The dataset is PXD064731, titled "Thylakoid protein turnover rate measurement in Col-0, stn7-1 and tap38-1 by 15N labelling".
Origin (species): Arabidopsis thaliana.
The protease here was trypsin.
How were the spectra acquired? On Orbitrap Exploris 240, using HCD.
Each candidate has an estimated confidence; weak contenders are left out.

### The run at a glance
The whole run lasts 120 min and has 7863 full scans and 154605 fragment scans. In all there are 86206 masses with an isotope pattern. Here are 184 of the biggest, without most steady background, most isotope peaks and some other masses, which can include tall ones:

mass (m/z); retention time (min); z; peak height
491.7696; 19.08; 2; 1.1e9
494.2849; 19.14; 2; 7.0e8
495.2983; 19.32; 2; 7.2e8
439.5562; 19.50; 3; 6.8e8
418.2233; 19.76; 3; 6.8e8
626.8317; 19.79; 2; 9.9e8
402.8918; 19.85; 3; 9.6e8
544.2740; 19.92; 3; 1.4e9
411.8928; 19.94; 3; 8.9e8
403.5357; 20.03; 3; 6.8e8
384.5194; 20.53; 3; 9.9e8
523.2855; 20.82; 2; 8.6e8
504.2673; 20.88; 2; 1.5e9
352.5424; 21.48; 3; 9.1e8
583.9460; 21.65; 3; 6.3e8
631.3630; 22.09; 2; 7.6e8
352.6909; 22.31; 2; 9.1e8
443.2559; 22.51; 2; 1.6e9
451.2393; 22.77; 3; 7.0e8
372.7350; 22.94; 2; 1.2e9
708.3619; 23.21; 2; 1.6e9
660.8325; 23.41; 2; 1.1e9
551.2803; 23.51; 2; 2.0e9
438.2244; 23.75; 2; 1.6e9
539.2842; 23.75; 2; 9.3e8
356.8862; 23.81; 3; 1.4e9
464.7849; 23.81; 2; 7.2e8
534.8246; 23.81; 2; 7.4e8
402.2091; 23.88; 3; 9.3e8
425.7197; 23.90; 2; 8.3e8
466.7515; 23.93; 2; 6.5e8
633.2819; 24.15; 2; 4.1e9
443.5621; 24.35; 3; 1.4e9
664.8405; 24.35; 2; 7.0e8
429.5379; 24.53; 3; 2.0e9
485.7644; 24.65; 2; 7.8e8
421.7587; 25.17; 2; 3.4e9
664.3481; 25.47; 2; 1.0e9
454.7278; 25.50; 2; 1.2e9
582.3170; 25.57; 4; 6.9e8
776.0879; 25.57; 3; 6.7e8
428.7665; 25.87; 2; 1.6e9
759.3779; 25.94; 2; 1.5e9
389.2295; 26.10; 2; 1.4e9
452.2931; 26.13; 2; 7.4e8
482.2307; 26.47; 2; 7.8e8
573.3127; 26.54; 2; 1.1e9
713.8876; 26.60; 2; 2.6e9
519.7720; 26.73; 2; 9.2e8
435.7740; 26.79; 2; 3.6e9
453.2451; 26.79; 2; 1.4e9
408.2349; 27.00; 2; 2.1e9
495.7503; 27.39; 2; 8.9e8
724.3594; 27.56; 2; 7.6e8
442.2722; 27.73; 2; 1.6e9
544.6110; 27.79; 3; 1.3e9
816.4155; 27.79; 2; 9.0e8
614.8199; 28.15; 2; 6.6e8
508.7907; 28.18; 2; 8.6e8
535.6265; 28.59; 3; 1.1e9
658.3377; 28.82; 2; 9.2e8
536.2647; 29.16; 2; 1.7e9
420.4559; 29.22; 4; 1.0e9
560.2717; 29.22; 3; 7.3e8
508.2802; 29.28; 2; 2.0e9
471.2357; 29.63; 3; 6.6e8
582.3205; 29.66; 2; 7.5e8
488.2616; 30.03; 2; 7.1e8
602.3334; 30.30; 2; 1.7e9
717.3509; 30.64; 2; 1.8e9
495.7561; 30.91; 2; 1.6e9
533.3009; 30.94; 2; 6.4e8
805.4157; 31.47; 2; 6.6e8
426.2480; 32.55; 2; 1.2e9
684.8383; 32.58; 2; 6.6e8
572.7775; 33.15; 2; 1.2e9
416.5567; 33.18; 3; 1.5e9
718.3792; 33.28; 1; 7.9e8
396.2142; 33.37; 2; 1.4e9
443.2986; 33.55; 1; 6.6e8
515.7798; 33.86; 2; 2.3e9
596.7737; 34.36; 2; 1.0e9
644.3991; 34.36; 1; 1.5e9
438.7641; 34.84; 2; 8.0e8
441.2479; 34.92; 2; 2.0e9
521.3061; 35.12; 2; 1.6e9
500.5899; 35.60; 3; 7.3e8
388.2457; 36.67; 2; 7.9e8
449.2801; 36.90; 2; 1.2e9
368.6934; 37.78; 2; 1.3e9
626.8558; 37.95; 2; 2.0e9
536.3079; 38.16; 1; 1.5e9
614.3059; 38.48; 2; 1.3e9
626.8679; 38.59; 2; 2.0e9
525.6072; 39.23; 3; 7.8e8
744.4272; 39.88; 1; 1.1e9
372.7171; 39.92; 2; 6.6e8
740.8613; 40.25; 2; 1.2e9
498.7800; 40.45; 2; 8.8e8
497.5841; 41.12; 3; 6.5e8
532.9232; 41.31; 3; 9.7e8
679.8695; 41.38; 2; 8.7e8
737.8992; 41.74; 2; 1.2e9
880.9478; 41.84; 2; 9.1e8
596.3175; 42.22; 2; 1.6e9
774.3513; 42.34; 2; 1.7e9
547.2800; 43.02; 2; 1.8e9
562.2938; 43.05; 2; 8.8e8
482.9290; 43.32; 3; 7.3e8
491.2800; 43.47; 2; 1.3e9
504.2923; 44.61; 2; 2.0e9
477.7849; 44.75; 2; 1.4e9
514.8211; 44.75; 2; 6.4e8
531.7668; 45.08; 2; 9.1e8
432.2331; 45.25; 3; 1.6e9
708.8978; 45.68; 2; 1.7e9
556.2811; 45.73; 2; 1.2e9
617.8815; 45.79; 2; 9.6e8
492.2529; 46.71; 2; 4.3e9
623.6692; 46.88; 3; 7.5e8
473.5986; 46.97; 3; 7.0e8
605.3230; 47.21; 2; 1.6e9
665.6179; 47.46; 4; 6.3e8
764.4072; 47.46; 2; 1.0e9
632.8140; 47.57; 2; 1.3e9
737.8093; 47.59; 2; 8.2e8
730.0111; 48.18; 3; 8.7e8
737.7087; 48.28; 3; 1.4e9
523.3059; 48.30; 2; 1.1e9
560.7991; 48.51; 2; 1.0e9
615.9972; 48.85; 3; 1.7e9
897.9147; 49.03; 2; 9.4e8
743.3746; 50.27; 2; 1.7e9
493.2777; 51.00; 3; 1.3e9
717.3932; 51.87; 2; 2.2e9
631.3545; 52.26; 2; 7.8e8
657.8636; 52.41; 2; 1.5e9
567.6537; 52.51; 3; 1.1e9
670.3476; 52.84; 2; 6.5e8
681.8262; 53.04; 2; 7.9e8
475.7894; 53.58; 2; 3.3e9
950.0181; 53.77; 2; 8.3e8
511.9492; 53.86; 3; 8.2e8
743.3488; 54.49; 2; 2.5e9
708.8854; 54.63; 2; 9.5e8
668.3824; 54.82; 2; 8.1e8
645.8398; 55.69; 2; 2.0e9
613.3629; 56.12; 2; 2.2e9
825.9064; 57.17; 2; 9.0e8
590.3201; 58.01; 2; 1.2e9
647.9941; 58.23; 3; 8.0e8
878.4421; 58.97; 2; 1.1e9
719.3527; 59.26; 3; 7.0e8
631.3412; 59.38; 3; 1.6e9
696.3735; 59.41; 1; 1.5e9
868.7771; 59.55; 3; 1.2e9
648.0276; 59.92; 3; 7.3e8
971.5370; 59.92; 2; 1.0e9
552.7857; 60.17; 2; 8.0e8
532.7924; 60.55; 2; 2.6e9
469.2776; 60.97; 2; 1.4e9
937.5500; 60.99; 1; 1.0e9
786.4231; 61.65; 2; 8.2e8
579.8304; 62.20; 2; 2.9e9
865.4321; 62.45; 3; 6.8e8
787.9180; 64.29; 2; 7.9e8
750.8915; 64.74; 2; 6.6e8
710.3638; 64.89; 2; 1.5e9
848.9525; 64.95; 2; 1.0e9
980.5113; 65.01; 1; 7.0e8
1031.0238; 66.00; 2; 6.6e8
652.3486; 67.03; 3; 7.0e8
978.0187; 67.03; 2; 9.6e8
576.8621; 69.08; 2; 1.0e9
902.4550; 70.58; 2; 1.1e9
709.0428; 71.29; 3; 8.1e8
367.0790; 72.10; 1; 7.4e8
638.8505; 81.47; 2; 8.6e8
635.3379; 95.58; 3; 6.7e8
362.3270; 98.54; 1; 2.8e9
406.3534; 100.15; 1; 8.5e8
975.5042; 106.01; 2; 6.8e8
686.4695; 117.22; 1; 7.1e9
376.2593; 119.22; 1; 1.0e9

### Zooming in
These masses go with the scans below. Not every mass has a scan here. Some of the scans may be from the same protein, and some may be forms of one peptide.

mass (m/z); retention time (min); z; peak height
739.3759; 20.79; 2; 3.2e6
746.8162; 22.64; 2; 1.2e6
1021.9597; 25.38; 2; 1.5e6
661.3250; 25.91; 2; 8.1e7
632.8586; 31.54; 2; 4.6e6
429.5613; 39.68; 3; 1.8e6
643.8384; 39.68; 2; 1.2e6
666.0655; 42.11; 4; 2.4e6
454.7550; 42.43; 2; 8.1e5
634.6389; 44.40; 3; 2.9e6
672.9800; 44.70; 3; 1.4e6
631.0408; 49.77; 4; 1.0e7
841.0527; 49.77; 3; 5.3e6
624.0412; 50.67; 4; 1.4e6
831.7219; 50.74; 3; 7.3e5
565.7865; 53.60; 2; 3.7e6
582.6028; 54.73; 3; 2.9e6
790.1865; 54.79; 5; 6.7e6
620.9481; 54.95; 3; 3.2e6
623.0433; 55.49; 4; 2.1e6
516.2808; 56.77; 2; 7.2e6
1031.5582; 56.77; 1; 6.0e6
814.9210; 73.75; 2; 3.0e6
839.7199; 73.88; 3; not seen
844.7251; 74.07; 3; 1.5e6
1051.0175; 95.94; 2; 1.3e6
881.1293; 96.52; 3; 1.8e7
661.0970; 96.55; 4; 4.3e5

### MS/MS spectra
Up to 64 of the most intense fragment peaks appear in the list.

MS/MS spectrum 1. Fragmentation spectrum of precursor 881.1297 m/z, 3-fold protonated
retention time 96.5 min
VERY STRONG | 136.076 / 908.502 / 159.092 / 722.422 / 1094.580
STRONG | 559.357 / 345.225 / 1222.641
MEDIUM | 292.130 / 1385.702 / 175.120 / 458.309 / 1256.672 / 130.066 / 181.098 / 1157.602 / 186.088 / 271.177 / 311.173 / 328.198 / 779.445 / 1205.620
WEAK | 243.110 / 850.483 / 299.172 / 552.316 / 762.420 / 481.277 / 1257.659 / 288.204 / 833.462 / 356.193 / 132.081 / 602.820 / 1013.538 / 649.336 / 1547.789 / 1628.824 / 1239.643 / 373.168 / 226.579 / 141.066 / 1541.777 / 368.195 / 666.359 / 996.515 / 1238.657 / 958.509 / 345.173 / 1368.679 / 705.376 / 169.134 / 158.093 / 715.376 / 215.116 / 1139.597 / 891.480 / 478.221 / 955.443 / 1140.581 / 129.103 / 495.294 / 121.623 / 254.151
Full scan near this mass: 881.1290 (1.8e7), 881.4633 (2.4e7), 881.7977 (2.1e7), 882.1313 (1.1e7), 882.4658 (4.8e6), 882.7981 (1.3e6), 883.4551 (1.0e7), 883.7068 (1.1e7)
Fragment assignments:
175.120,y1 +R
288.204,y2 +L
345.225,y3 +G
458.309,y4 +I
559.357,y5 +T
722.422,y6 +Y
908.502,y7 +W
1094.580,y8 +W
1222.641,y9 +Q
1385.702,y10 +Y
1628.824,y13 +SGV
186.088,b3 +GGA
299.172,b4 +L
356.193,b5 +G
552.316,b7 +PV
666.359,b8 +N
779.445,b9 +I
850.483,b10 +A
1013.538,b11 +Y
1157.602,b13 +SG
1256.672,b14 +V
1547.789,b16 +YQ
271.177,y2-NH3
328.198,y3-NH3
891.480,y7-NH3
1205.620,y9-NH3
602.820,y9-H2O^2
1368.679,y10-NH3
649.336,b8-NH3
762.420,b9-NH3
833.462,b10-NH3
996.515,b11-NH3
1139.597,b13-H2O
1140.581,b13-NH3
1238.657,b14-H2O
1239.643,b14-NH3
158.093,a3
254.151,GPV internal
292.130,YQ internal
311.173,PVN internal
345.173,WW-CO internal
368.195,GPVN internal
373.168,WW internal
495.294,PVNIA internal
136.076,imm Y
159.092,imm W
Proposed peptide: GGALGPVNIAYSGVYQWWYTIGLR (99%)

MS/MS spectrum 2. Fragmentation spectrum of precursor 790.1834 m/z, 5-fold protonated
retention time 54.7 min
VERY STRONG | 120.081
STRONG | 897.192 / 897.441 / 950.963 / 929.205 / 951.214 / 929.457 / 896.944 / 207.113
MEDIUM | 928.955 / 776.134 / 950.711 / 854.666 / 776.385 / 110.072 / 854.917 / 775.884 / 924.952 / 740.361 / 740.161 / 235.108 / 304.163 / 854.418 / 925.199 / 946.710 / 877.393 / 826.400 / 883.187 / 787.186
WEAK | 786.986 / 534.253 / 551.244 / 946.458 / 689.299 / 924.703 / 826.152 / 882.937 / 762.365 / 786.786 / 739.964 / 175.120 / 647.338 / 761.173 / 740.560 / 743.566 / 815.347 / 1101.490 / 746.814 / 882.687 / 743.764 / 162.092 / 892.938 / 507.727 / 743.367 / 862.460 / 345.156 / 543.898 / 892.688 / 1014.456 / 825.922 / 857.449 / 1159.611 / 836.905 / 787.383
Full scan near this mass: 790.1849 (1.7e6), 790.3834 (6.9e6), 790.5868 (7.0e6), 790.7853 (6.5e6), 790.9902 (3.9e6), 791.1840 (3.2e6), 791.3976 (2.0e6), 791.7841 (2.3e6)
Fragment assignments:
175.120,y1 +R
304.163,y2 +E
534.253,y4 +TE
647.338,y5 +I
762.365,y6 +D
877.393,y7 +D
1014.456,y8 +H
507.727,y8^2
1101.490,y9 +S
551.244,y9^2
689.299,y11^2 +FE
746.814,y12^2 +D
815.347,y13^2 +H
543.898,y13^3
743.367,y32^5
235.108,b2 +FS
1159.611,b21^2
345.156,b3-H2O
207.113,a2
786.786,precursor-NH3^5
110.072,imm H
120.081,imm F
743.566,y32^5 13C
743.764,y32^5 13C2
786.986,precursor-NH3^5 13C
787.186,precursor-NH3^5 13C2
787.383,precursor-NH3^5 13C3
Proposed peptide: FSQGLAQDPTTRRIWFGIATAHDFESHDDITEER (90%)

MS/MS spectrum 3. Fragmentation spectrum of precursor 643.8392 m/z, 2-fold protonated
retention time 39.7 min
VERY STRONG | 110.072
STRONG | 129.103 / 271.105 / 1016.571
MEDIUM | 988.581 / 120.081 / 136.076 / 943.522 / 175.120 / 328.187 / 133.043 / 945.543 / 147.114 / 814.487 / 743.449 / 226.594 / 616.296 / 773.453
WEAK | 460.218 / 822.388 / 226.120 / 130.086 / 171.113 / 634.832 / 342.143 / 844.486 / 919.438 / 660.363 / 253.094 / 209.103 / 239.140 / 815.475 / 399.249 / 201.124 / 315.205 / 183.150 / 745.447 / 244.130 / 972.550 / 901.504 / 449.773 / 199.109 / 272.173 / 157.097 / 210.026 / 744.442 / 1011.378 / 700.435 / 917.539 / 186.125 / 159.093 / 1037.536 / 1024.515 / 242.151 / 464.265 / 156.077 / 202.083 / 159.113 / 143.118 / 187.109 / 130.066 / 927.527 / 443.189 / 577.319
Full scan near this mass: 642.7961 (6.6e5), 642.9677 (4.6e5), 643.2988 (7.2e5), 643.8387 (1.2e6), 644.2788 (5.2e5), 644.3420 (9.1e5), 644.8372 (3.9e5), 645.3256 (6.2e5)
Fragment assignments:
271.105,y2 +HD
342.143,y3 +A
443.189,y4 +T
660.363,b5
773.453,b6 +I
844.486,b7 +A
945.543,b8 +T
1016.571,b9 +A
577.319,b10^2 +H
253.094,y2-H2O
927.527,b8-H2O
464.265,b8-H2O^2
917.539,a8
988.581,a9
634.832,precursor-H2O^2
226.120,ATA-H2O internal
242.151,GIA internal
244.130,ATA internal
110.072,imm H
120.081,imm F
159.093,imm W
Proposed peptide: RIWFGIATAHD (99%)

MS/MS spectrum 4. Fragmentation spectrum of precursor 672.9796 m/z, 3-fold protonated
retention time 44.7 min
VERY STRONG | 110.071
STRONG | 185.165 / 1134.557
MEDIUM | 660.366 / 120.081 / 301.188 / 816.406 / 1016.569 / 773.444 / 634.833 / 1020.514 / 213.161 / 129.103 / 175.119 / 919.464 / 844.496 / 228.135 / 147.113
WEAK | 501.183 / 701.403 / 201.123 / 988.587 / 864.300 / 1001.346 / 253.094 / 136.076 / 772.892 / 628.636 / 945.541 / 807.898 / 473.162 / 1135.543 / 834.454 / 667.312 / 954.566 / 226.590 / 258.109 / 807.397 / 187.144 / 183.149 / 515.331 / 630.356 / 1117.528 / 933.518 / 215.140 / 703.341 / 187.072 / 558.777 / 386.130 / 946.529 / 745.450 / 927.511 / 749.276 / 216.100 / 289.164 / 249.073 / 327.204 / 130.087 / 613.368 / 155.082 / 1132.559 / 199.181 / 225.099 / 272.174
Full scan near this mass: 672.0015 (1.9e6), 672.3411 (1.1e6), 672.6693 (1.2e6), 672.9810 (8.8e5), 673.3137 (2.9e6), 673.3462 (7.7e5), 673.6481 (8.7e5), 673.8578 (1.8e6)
Compared with scan 3, this peptide measures about 730.25 Da heavier. The peaks in common include scan 3's b5, b6, b7, b8 and b9. Shifted by that mass: scan 3's y2 to 1001.346 (y8 here).
Fragment assignments:
249.073,y2 +DD
386.130,y3 +H
473.162,y4 +S
749.276,y6 +FE
864.300,y7 +D
1001.346,y8 +H
501.183,y8^2
660.366,b5
773.444,b6 +I
844.496,b7 +A
945.541,b8 +T
1016.569,b9 +A
634.833,b11^2 +HD
772.892,b13^2 +FE
816.406,b14^2 +S
927.511,b8-H2O
807.397,b14-H2O^2
807.898,b14-NH3^2
745.450,a6
667.312,precursor-NH3^3
225.099,SH internal
253.094,HD internal
110.071,imm H
120.081,imm F
Proposed peptide: RIWFGIATAHDFESHDD (99%)

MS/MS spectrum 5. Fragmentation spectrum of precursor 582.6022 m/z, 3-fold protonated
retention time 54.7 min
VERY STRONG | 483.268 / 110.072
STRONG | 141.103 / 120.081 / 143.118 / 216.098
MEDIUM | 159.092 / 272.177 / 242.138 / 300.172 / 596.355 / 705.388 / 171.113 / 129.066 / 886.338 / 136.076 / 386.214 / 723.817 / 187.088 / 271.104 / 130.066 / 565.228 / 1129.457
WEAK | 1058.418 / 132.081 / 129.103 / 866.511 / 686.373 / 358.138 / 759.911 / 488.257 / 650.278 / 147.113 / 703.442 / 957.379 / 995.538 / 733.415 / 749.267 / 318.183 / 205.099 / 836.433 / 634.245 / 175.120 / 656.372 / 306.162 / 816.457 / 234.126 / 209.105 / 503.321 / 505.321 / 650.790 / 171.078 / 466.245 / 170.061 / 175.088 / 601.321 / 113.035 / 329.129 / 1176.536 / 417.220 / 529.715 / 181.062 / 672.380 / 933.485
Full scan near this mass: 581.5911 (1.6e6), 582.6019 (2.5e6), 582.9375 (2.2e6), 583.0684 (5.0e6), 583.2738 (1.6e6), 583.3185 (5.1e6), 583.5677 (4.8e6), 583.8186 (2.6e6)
Fragment assignments:
271.104,y2 +HD
358.138,y3 +S
634.245,y5 +FE
749.267,y6 +D
886.338,y7 +H
957.379,y8 +A
1058.418,y9 +T
529.715,y9^2
1129.457,y10 +A
565.228,y10^2
650.278,y12^2 +GI
723.817,y13^2 +F
300.172,b2 +IW
272.177,a2
318.183,FGI internal
110.072,imm H
120.081,imm F
159.092,imm W
Proposed peptide: IWFGIATAHDFESHD (99%)

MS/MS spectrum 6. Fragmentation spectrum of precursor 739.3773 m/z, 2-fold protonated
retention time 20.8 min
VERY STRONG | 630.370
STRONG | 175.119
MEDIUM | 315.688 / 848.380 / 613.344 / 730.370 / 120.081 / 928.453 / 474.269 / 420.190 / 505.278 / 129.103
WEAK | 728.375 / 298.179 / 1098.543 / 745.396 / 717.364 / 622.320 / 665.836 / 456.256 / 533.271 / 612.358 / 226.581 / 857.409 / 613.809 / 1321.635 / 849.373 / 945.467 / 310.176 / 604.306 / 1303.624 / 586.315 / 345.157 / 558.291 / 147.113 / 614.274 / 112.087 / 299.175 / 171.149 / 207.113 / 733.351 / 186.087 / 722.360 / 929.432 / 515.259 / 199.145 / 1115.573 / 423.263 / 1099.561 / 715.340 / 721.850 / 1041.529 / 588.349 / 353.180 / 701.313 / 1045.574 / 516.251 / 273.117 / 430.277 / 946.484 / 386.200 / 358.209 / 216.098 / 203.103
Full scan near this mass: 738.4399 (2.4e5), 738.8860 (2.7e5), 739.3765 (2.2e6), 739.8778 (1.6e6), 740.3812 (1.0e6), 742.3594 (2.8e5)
Fragment assignments:
175.119,y1 +R
630.370,y5
745.396,y6 +D
945.467,y8 +AQ[+0.9840]
1115.573,y10 +GL
558.291,y10^2
622.320,y11^2 +Q
665.836,y12^2 +S
420.190,b4
533.271,b5 +L
604.306,b6 +A
733.351,b7 +Q[+0.9840]
848.380,b8 +D
1303.624,b12
612.358,y5-H2O
613.344,y5-NH3
728.375,y6-NH3
857.409,y7-NH3
928.453,y8-NH3
1041.529,y9-NH3
1098.543,y10-NH3
613.809,y11-NH3^2
345.157,b3-H2O
515.259,b5-H2O
516.251,b5-NH3
715.340,b7-H2O
207.113,a2
505.278,a5
730.370,precursor-H2O^2
186.087,QG internal
203.103,TT internal
216.098,SQ internal
273.117,SQG internal
386.200,SQGL internal
456.256,PTTR internal
112.087,imm R-NH3
120.081,imm F
Proposed peptide: FSQGLAQ[+0.9840]DPTTRR (99%)

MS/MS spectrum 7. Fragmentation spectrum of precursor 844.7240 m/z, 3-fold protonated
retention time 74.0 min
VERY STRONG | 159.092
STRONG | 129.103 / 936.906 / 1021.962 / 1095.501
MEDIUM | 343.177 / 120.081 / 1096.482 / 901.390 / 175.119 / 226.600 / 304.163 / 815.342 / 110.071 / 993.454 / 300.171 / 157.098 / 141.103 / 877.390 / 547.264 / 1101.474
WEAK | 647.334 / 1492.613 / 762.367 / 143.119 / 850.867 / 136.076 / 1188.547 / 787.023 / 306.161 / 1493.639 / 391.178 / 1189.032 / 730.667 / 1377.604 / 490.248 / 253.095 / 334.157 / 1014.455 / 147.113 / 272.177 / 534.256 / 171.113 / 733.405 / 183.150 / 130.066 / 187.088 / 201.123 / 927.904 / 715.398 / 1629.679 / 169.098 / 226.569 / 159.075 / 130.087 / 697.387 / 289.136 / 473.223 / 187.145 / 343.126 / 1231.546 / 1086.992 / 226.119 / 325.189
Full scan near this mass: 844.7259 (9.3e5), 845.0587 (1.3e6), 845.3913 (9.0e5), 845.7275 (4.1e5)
Against scan 2, the neutral mass is about 1414.73 Da lighter. Shared peaks include scan 2's y2, y4, y5, y6, y7, y8, y9 and y13^2.
Fragment assignments:
175.119,y1 +R
304.163,y2 +E
534.256,y4 +TE
647.334,y5 +I
762.367,y6 +D
877.390,y7 +D
1014.455,y8 +H
1101.474,y9 +S
1377.604,y11 +FE
1492.613,y12 +D
1629.679,y13 +H
815.342,y13^2
850.867,y14^2 +A
901.390,y15^2 +T
936.906,y16^2 +A
993.454,y17^2 +I
1021.962,y18^2 +G
1095.501,y19^2 +F
730.667,y19^3
1188.547,y20^2 +W
157.098,b1 +[+43.0058]-I
343.177,b2 +W
490.248,b3 +F
547.264,b4 +G
927.904,y16-H2O^2
1086.992,y19-NH3^2
129.103,a1
143.119,GI-CO internal
171.113,GI internal
253.095,HD internal
306.161,WF-CO internal
334.157,WF internal
391.178,WFG internal
110.071,imm H
120.081,imm F
159.092,imm W
Proposed peptide: [+43.0058]-IWFGIATAHDFESHDDITEER (85%)

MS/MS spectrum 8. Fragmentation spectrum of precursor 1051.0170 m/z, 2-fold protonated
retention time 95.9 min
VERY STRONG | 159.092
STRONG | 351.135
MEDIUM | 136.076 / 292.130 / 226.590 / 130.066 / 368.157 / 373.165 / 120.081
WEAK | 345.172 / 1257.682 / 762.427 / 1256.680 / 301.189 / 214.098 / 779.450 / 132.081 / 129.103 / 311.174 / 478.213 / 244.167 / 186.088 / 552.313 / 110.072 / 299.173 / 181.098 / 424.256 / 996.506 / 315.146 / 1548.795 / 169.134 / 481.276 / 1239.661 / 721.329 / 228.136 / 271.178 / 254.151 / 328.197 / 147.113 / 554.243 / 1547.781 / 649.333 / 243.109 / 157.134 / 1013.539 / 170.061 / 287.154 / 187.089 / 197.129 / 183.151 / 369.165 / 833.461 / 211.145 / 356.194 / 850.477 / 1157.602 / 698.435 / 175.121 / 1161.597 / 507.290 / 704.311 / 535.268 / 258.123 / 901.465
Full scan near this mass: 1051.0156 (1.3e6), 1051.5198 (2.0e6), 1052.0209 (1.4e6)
Relative to scan 1, the neutral mass is about 540.35 Da lighter. Shared peaks include that scan's b5, b7, b9, b10, b11, b13, b14 and b16. Moved by the same mass: that scan's y7 to 368.157 (y2 here), y8 to 554.243 (y3 here).
Fragment assignments:
368.157,y2 +WY
554.243,y3 +W
186.088,b3 +GGA
299.173,b4 +L
356.194,b5 +G
552.313,b7 +PV
779.450,b9 +NI
850.477,b10 +A
1013.539,b11 +Y
1157.602,b13 +SG
1256.680,b14 +V
1547.781,b16 +YQ
649.333,b8-NH3
762.427,b9-NH3
833.461,b10-NH3
996.506,b11-NH3
1239.661,b14-NH3
271.178,a4
328.197,a5
169.134,PV-CO internal
197.129,PV internal
228.136,NI internal
254.151,GPV internal
287.154,QW-CO internal
292.130,YQ internal
311.174,PVN internal
315.146,QW internal
345.172,WW-CO internal
373.165,WW internal
424.256,PVNI internal
478.213,YQW internal
136.076,imm Y
159.092,imm W
1257.682,b14 13C
1548.795,b16 13C
Proposed peptide: GGALGPVNIAYSGVYQWWY (99%)

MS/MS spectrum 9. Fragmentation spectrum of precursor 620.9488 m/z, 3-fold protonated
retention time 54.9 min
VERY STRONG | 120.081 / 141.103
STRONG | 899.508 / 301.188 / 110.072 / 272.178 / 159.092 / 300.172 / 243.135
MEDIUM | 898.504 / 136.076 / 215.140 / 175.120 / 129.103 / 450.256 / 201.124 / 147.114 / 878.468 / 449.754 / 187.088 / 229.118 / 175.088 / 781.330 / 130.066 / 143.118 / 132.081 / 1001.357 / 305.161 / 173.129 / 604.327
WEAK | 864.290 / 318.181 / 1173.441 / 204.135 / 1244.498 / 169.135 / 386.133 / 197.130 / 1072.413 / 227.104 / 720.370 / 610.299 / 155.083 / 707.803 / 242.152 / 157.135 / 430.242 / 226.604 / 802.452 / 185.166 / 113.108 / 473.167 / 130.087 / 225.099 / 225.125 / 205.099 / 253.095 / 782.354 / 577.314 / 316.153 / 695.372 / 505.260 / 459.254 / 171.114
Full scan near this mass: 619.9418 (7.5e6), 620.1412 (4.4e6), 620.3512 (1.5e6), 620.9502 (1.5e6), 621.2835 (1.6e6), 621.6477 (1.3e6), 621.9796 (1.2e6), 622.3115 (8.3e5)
Relative to scan 5, this peptide measures about 115.04 Da heavier. The peaks in common include that scan's b2. Moved by the same mass: that scan's y3 to 473.167 (y4 here), y6 to 864.290 (y7 here), y7 to 1001.357 (y8 here), y8 to 1072.413 (y9 here), y9 to 1173.441 (y10 here).
Fragment assignments:
386.133,y3 +HDD
473.167,y4 +S
864.290,y7 +DFE
1001.357,y8 +H
1072.413,y9 +A
1173.441,y10 +T
1244.498,y11 +A
707.803,y13^2 +GI
781.330,y14^2 +F
300.172,b2 +IW
272.178,a2
242.152,GIA internal
318.181,FGI internal
110.072,imm H
120.081,imm F
159.092,imm W
Proposed peptide: IWFGIATAHDFESHDD (95%)

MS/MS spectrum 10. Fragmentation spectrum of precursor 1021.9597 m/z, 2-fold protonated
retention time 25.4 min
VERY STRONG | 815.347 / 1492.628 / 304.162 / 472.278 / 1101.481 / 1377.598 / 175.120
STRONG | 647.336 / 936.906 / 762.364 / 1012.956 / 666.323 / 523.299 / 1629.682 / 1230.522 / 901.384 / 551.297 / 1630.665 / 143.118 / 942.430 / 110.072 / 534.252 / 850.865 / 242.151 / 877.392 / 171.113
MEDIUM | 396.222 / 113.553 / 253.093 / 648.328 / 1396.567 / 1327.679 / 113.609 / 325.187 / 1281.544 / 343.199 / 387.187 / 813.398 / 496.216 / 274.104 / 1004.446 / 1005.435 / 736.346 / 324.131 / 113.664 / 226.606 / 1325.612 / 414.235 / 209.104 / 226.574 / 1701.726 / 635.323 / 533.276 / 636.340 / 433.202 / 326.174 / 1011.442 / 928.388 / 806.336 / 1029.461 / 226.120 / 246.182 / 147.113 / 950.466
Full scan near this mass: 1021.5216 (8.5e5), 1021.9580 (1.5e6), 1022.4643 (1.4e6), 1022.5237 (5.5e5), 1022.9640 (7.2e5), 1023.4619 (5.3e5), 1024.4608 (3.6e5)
Against scan 2, the neutral mass is about 1903.98 Da lighter. The peaks in common include that scan's y1, y2, y4, y5, y6, y7, y9 and y13^2.
Fragment assignments:
175.120,y1 +R
304.162,y2 +E
433.202,y3 +E
534.252,y4 +T
647.336,y5 +I
762.364,y6 +D
877.392,y7 +D
1101.481,y9 +SH
1230.522,y10 +E
1377.598,y11 +F
1492.628,y12 +D
1629.682,y13 +H
815.347,y13^2
850.865,y14^2 +A
901.384,y15^2 +T
936.906,y16^2 +A
171.113,b2 +GI
242.151,b3 +A
343.199,b4 +T
414.235,b5 +A
551.297,b6 +H
666.323,b7 +D
813.398,b8 +F
942.430,b9 +E
1029.461,b10 +S
1281.544,b12 +HD
1396.567,b13 +D
806.336,y13-H2O^2
928.388,y16-NH3^2
325.187,b4-H2O
396.222,b5-H2O
533.276,b6-H2O
1011.442,b10-H2O
143.118,a2
523.299,a6
1012.956,precursor-H2O^2
209.104,AH internal
253.093,HD internal
324.131,AHD internal
110.072,imm H
Proposed peptide: GIATAHDFESHDDITEER (99%)

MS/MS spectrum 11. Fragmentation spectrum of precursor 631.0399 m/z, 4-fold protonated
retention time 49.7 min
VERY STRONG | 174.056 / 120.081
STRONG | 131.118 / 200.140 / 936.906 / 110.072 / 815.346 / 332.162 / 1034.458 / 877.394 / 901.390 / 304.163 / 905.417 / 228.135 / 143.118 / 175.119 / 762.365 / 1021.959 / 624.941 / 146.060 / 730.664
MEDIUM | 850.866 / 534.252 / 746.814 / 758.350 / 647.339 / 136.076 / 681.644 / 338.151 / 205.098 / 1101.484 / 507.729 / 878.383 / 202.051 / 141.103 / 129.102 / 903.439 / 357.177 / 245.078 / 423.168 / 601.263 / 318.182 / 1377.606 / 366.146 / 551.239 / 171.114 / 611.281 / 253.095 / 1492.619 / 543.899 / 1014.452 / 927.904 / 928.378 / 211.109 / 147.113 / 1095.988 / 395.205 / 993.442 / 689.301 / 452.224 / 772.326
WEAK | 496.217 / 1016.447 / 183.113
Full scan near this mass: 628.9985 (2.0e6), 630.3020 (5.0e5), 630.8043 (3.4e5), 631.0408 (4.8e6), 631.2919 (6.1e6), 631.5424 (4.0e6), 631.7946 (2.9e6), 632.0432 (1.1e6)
Against scan 7, the neutral mass is about 11.02 Da lighter. The peaks in common include scan 7's y12, y13^2, y14^2, y15^2, y16^2, y17^2, y18^2 and y19^3. Moved by the same mass: that scan's b2 to 332.162.
Fragment assignments:
175.119,y1 +R
304.163,y2 +E
534.252,y4 +TE
647.339,y5 +I
762.365,y6 +D
877.394,y7 +D
1014.452,y8 +H
507.729,y8^2
1101.484,y9 +S
1377.606,y11 +FE
689.301,y11^2
1492.619,y12 +D
746.814,y12^2
815.346,y13^2 +H
543.899,y13^3
850.866,y14^2 +A
901.390,y15^2 +T
601.263,y15^3
936.906,y16^2 +A
624.941,y16^3
993.442,y17^2 +I
1021.959,y18^2 +G
681.644,y18^3
730.664,y19^3 +F
332.162,b2 +IW[+31.9898]
927.904,y16-H2O^2
143.118,GI-CO internal
171.114,GI internal
205.098,FG internal
253.095,HD internal
318.182,FGI internal
338.151,W[+31.9898]F-CO internal
366.146,W[+31.9898]F internal
423.168,W[+31.9898]FG internal
110.072,imm H
120.081,imm F
Proposed peptide: IW[+31.9898]FGIATAHDFESHDDITEER (90%)

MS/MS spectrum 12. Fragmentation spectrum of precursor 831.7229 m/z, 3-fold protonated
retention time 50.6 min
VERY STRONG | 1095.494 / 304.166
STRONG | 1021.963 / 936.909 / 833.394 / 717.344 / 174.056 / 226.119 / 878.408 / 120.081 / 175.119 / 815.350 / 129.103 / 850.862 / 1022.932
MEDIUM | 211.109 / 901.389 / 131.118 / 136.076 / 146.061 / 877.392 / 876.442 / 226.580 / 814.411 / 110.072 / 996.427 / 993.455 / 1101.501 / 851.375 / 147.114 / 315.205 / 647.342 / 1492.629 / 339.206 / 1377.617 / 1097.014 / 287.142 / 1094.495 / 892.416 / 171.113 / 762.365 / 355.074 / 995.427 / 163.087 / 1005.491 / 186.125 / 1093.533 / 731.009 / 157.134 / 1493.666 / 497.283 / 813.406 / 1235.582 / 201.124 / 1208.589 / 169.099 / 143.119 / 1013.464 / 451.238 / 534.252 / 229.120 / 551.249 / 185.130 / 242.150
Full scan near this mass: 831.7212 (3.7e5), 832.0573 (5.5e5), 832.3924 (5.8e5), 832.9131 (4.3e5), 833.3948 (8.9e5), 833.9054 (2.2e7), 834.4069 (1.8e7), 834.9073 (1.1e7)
Compared with scan 11, this peptide measures about 27.98 Da lighter. Shared peaks include scan 11's y11, y12, y13^2, y14^2, y15^2, y16^2, y17^2 and y18^2.
Fragment assignments:
175.119,y1 +R
534.252,y4 +TEE
647.342,y5 +I
762.365,y6 +D
877.392,y7 +D
1101.501,y9 +SH
551.249,y9^2
1377.617,y11 +FE
1492.629,y12 +D
815.350,y13^2 +H
850.862,y14^2 +A
901.389,y15^2 +T
936.909,y16^2 +A
993.455,y17^2 +I
1021.963,y18^2 +G
304.166,b2 +IW[+3.9949]
451.238,b3 +F
1095.494,b19^2
287.142,y2-NH3
996.427,y8-H2O
1013.464,y18-NH3^2
143.119,GI-CO internal
157.134,IA-CO internal
171.113,GI internal
185.130,IA internal
201.124,DI-CO internal
229.120,DI internal
242.150,GIA internal
110.072,imm H
120.081,imm F
Proposed peptide: IW[+3.9949]FGIATAHDFESHDDITEER (90%)

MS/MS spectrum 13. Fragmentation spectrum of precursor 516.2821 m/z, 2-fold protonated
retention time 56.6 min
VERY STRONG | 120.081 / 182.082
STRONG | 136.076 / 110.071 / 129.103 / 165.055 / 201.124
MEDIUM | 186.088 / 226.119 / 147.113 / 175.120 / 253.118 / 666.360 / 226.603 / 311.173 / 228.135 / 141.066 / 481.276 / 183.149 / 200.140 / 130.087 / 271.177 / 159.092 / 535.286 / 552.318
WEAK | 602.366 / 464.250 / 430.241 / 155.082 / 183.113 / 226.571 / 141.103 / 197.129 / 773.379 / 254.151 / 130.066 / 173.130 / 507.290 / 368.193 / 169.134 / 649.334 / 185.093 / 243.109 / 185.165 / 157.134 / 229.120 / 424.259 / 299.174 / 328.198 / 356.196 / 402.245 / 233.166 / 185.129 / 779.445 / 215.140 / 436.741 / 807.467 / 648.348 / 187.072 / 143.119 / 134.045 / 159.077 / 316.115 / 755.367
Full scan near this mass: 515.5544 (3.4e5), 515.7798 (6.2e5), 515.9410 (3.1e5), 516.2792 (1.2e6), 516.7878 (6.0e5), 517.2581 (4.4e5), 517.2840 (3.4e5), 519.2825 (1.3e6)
Against scan 8, this peptide measures about 1069.47 Da lighter. Recurring here: that scan's b3, b4, b5, b7 and b9.
Fragment assignments:
182.082,y1 +Y
253.118,y2 +A
186.088,b3 +GGA
299.174,b4 +L
356.196,b5 +G
552.318,b7 +PV
666.360,b8 +N
779.445,b9 +I
648.348,b8-H2O
649.334,b8-NH3
271.177,a4
328.198,a5
254.151,GPV internal
311.173,PVN internal
368.193,GPVN internal
424.259,PVNI internal
136.076,imm Y
Proposed peptide: GGALGPVNIAY (99%)

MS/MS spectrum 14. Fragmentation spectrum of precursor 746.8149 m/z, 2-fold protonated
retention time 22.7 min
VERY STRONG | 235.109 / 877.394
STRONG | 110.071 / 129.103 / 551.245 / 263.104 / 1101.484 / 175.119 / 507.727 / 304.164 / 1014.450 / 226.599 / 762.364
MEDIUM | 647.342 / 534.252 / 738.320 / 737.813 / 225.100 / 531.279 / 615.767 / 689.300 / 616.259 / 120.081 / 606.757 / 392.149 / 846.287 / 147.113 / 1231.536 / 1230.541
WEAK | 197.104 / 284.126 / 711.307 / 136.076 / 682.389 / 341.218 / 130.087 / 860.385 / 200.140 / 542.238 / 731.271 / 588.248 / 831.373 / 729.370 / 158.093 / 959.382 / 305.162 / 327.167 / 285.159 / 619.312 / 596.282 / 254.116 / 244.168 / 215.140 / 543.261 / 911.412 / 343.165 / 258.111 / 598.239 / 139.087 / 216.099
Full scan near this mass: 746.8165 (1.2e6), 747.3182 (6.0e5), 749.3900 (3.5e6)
Relative to scan 10, this peptide measures about 550.29 Da lighter. The peaks in common include scan 10's y1, y2, y4, y5, y6, y7, y9 and y10. Moved by the same mass: that scan's b8 to 263.104 (b2 here), b9 to 392.149 (b3 here), b12 to 731.271 (b6 here), b13 to 846.287 (b7 here).
Fragment assignments:
175.119,y1 +R
304.164,y2 +E
534.252,y4 +TE
647.342,y5 +I
762.364,y6 +D
877.394,y7 +D
1014.450,y8 +H
507.727,y8^2
1101.484,y9 +S
551.245,y9^2
1230.541,y10 +E
615.767,y10^2
689.300,y11^2 +F
263.104,b2 +DF
392.149,b3 +E
731.271,b6 +SHD
846.287,b7 +D
959.382,b8 +I
158.093,y1-NH3
542.238,y9-H2O^2
606.757,y10-H2O^2
235.109,a2
737.813,precursor-H2O^2
197.104,SH-CO internal
215.140,IT internal
225.100,SH internal
110.071,imm H
120.081,imm F
738.320,precursor-H2O^2 13C
1231.536,y10 13C
Proposed peptide: DFESHDDITEER (99%)

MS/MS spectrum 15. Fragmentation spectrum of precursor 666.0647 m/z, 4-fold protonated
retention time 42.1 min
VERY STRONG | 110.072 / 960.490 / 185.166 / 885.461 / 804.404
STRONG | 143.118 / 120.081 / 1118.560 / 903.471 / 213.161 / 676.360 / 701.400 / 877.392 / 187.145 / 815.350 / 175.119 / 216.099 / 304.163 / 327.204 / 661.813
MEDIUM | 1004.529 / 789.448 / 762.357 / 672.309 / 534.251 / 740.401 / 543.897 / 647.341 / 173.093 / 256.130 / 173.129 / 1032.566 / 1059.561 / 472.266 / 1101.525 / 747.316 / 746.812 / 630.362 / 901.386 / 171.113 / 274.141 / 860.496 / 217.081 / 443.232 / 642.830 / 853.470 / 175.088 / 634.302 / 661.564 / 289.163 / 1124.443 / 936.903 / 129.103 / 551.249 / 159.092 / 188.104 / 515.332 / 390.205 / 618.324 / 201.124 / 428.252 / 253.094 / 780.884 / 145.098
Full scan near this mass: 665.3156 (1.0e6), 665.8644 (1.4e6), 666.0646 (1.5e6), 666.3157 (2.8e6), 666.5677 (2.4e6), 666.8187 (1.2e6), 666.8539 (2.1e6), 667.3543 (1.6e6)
Against scan 10, this peptide measures about 618.32 Da heavier. Recurring here: that scan's y2, y4, y5, y6, y7, y13^2, y15^2 and y16^2. Moved by the same mass: scan 10's b2 to 789.448 (b6 here), b5 to 1032.566 (b9 here).
Fragment assignments:
175.119,y1 +R
304.163,y2 +E
534.251,y4 +TE
647.341,y5 +I
762.357,y6 +D
877.392,y7 +D
551.249,y9^2 +SH
746.812,y12^2 +DFE
815.350,y13^2 +H
543.897,y13^3
901.386,y15^2 +TA
936.903,y16^2 +A
472.266,b3 +RIW[+15.9949]
676.360,b5 +FG
789.448,b6 +I
1032.566,b9 +ATA
642.830,b11^2 +HD
780.884,b13^2 +FE
672.309,b17^3
661.564,precursor-H2O^4
661.813,precursor-NH3^4
110.072,imm H
120.081,imm F
159.092,imm W
747.316,y12^2 13C
Proposed peptide: RIW[+15.9949]FGIATAHDFESHDDITEER (70%)

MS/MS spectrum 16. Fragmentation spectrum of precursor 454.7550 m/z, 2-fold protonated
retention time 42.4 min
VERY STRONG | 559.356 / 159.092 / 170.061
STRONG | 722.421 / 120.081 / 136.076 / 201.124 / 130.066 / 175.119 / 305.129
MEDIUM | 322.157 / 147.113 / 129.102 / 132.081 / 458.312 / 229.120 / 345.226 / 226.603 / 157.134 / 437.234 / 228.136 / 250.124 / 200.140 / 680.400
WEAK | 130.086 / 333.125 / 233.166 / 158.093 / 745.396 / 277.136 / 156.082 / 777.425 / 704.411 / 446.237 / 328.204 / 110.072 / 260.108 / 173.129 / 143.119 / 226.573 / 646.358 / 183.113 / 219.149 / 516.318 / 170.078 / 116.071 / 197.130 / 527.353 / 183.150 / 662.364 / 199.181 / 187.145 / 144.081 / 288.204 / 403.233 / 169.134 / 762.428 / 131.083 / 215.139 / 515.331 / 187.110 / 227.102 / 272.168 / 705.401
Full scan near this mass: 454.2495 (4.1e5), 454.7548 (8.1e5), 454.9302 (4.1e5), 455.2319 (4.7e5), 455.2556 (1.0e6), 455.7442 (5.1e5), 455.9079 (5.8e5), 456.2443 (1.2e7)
Compared with scan 1, the neutral mass is about 1732.87 Da lighter. Shared peaks include that scan's y1, y2, y3, y4, y5 and y6.
Fragment assignments:
175.119,y1 +R
288.204,y2 +L
345.226,y3 +G
458.312,y4 +I
559.356,y5 +T
722.421,y6 +Y
158.093,y1-NH3
704.411,y6-H2O
705.401,y6-NH3
322.157,a2
446.237,precursor-NH3^2
187.145,TI-CO internal
197.130,TI-H2O internal
215.139,TI internal
136.076,imm Y
159.092,imm W
Proposed peptide: WYTIGLR (99%)

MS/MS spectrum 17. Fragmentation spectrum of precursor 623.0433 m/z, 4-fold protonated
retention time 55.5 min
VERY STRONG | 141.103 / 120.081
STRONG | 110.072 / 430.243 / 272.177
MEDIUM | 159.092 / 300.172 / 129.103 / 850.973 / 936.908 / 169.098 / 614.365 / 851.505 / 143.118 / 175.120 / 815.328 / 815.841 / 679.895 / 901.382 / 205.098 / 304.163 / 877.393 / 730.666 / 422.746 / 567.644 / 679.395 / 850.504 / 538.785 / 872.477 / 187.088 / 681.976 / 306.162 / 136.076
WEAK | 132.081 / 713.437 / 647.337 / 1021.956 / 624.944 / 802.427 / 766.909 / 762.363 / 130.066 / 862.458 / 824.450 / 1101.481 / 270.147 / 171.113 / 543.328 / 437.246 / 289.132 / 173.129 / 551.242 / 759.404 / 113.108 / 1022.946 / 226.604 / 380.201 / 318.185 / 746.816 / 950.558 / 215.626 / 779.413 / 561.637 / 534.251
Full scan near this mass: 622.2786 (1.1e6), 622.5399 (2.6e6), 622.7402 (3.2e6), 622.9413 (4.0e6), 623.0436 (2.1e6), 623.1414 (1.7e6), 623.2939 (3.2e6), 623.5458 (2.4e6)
Relative to scan 12, the neutral mass is about 4.00 Da lighter. The peaks in common include scan 12's y5, y6, y7, y9, y9^2, y15^2, y16^2 and y18^2.
Fragment assignments:
175.120,y1 +R
304.163,y2 +E
534.251,y4 +TE
647.337,y5 +I
762.363,y6 +D
877.393,y7 +D
1101.481,y9 +SH
551.242,y9^2
746.816,y12^2 +DFE
901.382,y15^2 +TAH
936.908,y16^2 +A
624.944,y16^3
1021.956,y18^2 +GI
730.666,y19^3 +F
300.172,b2 +IW
272.177,a2
318.185,FGI internal
110.072,imm H
120.081,imm F
159.092,imm W
Proposed peptide: IWFGIATAHDFESHDDITEER (99%)

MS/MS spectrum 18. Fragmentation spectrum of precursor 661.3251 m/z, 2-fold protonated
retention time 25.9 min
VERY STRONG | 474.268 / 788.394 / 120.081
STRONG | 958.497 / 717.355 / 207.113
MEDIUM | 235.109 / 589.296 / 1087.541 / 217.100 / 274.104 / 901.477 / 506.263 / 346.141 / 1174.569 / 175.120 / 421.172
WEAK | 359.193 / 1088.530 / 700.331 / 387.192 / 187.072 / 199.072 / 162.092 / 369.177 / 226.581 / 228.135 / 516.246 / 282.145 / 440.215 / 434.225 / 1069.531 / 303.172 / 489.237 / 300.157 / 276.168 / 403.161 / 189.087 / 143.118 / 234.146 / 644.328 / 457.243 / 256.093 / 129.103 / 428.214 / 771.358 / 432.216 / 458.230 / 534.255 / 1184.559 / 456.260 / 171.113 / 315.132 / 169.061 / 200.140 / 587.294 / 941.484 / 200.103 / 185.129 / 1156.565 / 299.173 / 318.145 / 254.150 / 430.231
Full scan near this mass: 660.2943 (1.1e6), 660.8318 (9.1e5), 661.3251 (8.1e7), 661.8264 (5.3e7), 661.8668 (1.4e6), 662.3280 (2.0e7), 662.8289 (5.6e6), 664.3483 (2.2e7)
Relative to scan 6, this peptide measures about 156.10 Da lighter. Shared peaks include that scan's y1. Shifted by that mass: that scan's y5 to 474.268 (y4 here), y6 to 589.296 (y5 here).
Fragment assignments:
175.120,y1 +R
276.168,y2 +T
474.268,y4 +PT
589.296,y5 +D
717.355,y6 +Q
788.394,y7 +A
901.477,y8 +L
958.497,y9 +G
1087.541,y10 +Q[+0.9840]
1174.569,y11 +S
235.109,b2 +FS
421.172,b4 +Q[+0.9840]G
534.255,b5 +L
456.260,y4-H2O
457.243,y4-NH3
700.331,y6-NH3
771.358,y7-NH3
1069.531,y10-H2O
1156.565,y11-H2O
217.100,b2-H2O
346.141,b3-H2O
403.161,b4-H2O
516.246,b5-H2O
207.113,a2
506.263,a5
143.118,GL-CO internal
171.113,GL internal
185.129,LA internal
187.072,Q[+0.9840]G internal
200.103,AQ internal
256.093,SQ[+0.9840]G-H2O internal
274.104,SQ[+0.9840]G internal
300.157,Q[+0.9840]GL internal
315.132,AQD internal
387.192,SQ[+0.9840]GL internal
428.214,LAQD internal
120.081,imm F
Proposed peptide: FSQ[+0.9840]GLAQDPTTR (99%)

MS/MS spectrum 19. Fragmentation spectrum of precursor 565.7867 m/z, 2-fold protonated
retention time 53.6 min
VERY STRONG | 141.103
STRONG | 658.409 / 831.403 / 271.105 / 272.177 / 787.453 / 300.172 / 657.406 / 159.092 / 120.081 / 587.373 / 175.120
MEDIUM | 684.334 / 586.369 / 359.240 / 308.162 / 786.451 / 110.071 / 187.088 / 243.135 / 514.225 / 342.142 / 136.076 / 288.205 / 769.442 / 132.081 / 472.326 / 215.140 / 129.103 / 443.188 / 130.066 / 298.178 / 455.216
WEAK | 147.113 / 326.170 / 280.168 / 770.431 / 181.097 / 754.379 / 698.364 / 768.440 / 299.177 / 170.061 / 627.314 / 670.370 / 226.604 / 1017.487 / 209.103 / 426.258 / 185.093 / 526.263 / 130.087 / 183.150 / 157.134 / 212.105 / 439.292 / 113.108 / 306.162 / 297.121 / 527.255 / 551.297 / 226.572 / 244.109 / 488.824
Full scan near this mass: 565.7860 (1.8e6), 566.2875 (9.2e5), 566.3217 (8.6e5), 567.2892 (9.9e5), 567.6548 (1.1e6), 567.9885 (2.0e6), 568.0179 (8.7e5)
Against scan 3, the neutral mass is about 156.11 Da lighter. Recurring here: scan 3's y2, y3 and y4.
Fragment assignments:
271.105,y2 +HD
342.142,y3 +A
443.188,y4 +T
514.225,y5 +A
627.314,y6 +I
684.334,y7 +G
831.403,y8 +F
1017.487,y9 +W
300.172,b2 +IW
670.370,b6-H2O
272.177,a2
110.071,imm H
120.081,imm F
159.092,imm W
Proposed peptide: IWFGIATAHD (99%)

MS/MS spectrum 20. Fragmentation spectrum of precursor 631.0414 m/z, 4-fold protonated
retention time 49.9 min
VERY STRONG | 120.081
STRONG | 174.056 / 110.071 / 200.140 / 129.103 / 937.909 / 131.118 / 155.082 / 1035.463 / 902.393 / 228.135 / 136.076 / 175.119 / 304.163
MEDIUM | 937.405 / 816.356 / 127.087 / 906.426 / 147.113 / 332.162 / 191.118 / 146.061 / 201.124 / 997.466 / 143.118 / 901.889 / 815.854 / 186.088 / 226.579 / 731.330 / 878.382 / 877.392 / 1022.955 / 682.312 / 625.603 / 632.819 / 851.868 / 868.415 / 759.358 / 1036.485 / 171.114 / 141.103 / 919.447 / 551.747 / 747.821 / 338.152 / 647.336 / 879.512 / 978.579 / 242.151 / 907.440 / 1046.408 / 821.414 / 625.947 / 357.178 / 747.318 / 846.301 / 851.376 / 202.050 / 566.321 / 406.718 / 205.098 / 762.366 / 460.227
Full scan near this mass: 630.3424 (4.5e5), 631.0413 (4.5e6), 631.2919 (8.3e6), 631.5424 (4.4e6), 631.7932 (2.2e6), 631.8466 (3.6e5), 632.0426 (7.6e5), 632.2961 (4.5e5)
Fragment assignments:
175.119,y1 +R
304.163,y2 +E
647.336,y5 +ITE
762.366,y6 +D
877.392,y7 +D
332.162,b2 +IW[+31.9898]
821.414,b7
937.909,b16^2
625.603,b16^3
242.151,GIA internal
110.071,imm H
120.081,imm F
Proposed peptide: IW[+31.9898]FGIATAHDFESHDDITEER (40%)

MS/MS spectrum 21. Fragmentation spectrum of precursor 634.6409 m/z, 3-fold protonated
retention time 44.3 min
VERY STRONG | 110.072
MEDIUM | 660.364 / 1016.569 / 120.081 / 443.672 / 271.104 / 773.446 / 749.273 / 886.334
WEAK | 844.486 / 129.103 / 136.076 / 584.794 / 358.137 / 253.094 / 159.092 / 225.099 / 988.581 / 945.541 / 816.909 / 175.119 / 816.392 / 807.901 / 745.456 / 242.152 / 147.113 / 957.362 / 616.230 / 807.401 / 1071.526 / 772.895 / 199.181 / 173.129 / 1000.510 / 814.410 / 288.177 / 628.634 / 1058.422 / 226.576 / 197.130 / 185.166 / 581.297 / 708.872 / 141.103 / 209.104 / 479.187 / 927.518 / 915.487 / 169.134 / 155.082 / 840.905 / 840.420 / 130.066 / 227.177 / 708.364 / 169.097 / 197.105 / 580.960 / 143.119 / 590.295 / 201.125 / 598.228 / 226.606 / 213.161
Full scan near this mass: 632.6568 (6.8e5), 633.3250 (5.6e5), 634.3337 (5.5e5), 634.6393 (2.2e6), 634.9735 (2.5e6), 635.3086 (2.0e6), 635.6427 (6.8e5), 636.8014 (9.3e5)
Compared with scan 4, the neutral mass is about 115.02 Da lighter. Shared peaks include that scan's b5, b6, b7, b8, b9, b13^2 and b14^2. Moved by the same mass, divided by the ion's charge: scan 4's y4 to 358.137 (y3 here), y7 to 749.273 (y6 here), y8 to 886.334 (y7 here), y8^2 to 443.672 (y7^2 here).
Fragment assignments:
271.104,y2 +HD
358.137,y3 +S
749.273,y6 +DFE
886.334,y7 +H
443.672,y7^2
957.362,y8 +A
479.187,y8^2
1058.422,y9 +T
660.364,b5
773.446,b6 +I
844.486,b7 +A
945.541,b8 +T
1016.569,b9 +A
708.364,b12^2 +HDF
772.895,b13^2 +E
816.392,b14^2 +S
253.094,y2-H2O
616.230,y5-H2O
927.518,b8-H2O
807.401,b14-H2O^2
807.901,b14-NH3^2
745.456,a6
988.581,a9
628.634,precursor-H2O^3
197.105,SH-CO internal
209.104,AH internal
225.099,SH internal
242.152,GIA internal
110.072,imm H
120.081,imm F
159.092,imm W
Proposed peptide: RIWFGIATAHDFESHD (99%)

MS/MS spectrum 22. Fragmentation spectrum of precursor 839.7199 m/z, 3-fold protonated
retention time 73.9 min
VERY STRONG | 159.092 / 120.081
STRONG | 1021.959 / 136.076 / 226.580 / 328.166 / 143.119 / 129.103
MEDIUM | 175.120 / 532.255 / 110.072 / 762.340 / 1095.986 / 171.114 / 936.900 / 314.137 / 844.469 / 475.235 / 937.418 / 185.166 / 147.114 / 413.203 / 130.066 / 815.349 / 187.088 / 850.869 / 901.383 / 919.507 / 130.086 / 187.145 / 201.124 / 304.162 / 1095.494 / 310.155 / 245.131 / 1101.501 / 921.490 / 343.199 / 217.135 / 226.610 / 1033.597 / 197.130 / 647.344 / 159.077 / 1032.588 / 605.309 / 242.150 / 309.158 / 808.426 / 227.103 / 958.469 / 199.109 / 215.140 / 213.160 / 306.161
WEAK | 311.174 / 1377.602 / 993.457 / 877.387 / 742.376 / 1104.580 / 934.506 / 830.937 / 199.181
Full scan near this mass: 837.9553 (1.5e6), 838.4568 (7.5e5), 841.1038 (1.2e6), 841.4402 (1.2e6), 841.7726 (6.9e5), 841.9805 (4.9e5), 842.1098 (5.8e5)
Against scan 17, this peptide measures about 27.99 Da heavier. Recurring here: that scan's y1, y2, y5, y7, y9, y15^2, y16^2 and y18^2. Shifted by that mass: that scan's b2 to 328.166.
Fragment assignments:
175.120,y1 +R
304.162,y2 +E
647.344,y5 +ITE
877.387,y7 +DD
1101.501,y9 +SH
1377.602,y11 +FE
815.349,y13^2 +HD
850.869,y14^2 +A
901.383,y15^2 +T
936.900,y16^2 +A
993.457,y17^2 +I
1021.959,y18^2 +G
1095.494,y19^2 +F
328.166,b2 +[+27.9949]-IW
475.235,b3 +F
532.255,b4 +G
310.155,b2-H2O
143.119,GI-CO internal
171.114,GI internal
187.145,IT-CO internal
197.130,IT-H2O internal
215.140,IT internal
242.150,GIA internal
343.199,GIAT internal
110.072,imm H
120.081,imm F
159.092,imm W
1095.986,y19^2 13C
Proposed peptide: [+27.9949]-IWFGIATAHDFESHDDITEER (85%)

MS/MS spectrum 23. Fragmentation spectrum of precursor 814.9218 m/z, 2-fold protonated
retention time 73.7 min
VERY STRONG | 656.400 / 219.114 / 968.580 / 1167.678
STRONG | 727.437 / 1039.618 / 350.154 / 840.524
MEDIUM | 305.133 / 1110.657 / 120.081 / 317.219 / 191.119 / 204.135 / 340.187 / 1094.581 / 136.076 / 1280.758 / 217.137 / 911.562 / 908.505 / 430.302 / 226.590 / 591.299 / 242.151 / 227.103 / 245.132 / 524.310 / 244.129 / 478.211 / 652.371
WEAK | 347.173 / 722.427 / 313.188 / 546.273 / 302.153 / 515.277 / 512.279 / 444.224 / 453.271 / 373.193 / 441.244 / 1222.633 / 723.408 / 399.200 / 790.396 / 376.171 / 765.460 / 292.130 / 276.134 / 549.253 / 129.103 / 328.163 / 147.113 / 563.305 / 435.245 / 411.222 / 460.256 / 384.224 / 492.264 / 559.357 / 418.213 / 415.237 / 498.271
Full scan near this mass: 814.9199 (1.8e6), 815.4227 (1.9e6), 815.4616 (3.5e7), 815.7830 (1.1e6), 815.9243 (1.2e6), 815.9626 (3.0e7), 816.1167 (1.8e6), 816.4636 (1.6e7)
Compared with scan 1, this peptide measures about 1012.54 Da lighter. Shared peaks include scan 1's y5, y6, y7, y8 and y9. Moved by the same mass: scan 1's b14 to 244.129 (b3 here).
Fragment assignments:
559.357,y5
722.427,y6 +Y
908.505,y7 +W
1094.581,y8 +W
1222.633,y9 +Q
244.129,b3 +SGV
136.076,imm Y
Proposed peptide: SGVYQWWYTIGLR (85%)

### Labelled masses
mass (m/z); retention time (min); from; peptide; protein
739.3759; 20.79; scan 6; FSQGLAQ[+0.9840]DPTTRR; psaB
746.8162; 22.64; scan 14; DFESHDDITEER; psaB
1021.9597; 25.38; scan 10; GIATAHDFESHDDITEER; psaB
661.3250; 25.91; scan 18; FSQ[+0.9840]GLAQDPTTR; psaB
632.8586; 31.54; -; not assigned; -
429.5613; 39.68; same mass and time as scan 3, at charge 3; RIWFGIATAHD; psaB
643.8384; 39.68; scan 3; RIWFGIATAHD; psaB
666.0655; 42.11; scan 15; RIW[+15.9949]FGIATAHDFESHDDITEER (uncertain); psaB, if the peptide is right
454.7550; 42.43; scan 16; WYTIGLR; psaB
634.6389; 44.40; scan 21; RIWFGIATAHDFESHD; psaB
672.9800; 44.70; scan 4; RIWFGIATAHDFESHDD; psaB
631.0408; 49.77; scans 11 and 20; IW[+31.9898]FGIATAHDFESHDDITEER; psaB
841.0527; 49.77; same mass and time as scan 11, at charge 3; IW[+31.9898]FGIATAHDFESHDDITEER; psaB
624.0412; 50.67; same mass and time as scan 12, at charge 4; IW[+3.9949]FGIATAHDFESHDDITEER; psaB
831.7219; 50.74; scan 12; IW[+3.9949]FGIATAHDFESHDDITEER; psaB
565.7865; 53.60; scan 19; IWFGIATAHD; psaB
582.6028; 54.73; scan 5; IWFGIATAHDFESHD; psaB
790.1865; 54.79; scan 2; FSQGLAQDPTTRRIWFGIATAHDFESHDDITEER; psaB
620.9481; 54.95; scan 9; IWFGIATAHDFESHDD; psaB
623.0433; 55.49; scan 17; IWFGIATAHDFESHDDITEER; psaB
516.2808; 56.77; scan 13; GGALGPVNIAY; psaB
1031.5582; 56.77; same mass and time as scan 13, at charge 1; GGALGPVNIAY; psaB
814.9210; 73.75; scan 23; SGVYQWWYTIGLR; psaB
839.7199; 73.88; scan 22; [+27.9949]-IWFGIATAHDFESHDDITEER; psaB
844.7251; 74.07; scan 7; [+43.0058]-IWFGIATAHDFESHDDITEER; psaB
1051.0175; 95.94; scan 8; GGALGPVNIAYSGVYQWWY; psaB
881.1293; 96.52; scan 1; GGALGPVNIAYSGVYQWWYTIGLR; psaB
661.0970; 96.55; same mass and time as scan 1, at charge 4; GGALGPVNIAYSGVYQWWYTIGLR; psaB

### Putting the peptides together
- Scans 1, 2, 3, 4, 5, 6, 7, 8, 9, 10, 11, 12, 13, 14, 16, 17, 18, 19, 21, 22 and 23: 17 peptides of Photosystem I P700 chlorophyll a apoprotein A2 (psaB, P56767). These scans cover residues 8-41 and 107-130 of its 734 residues. Scans 15 and 20 may belong here too.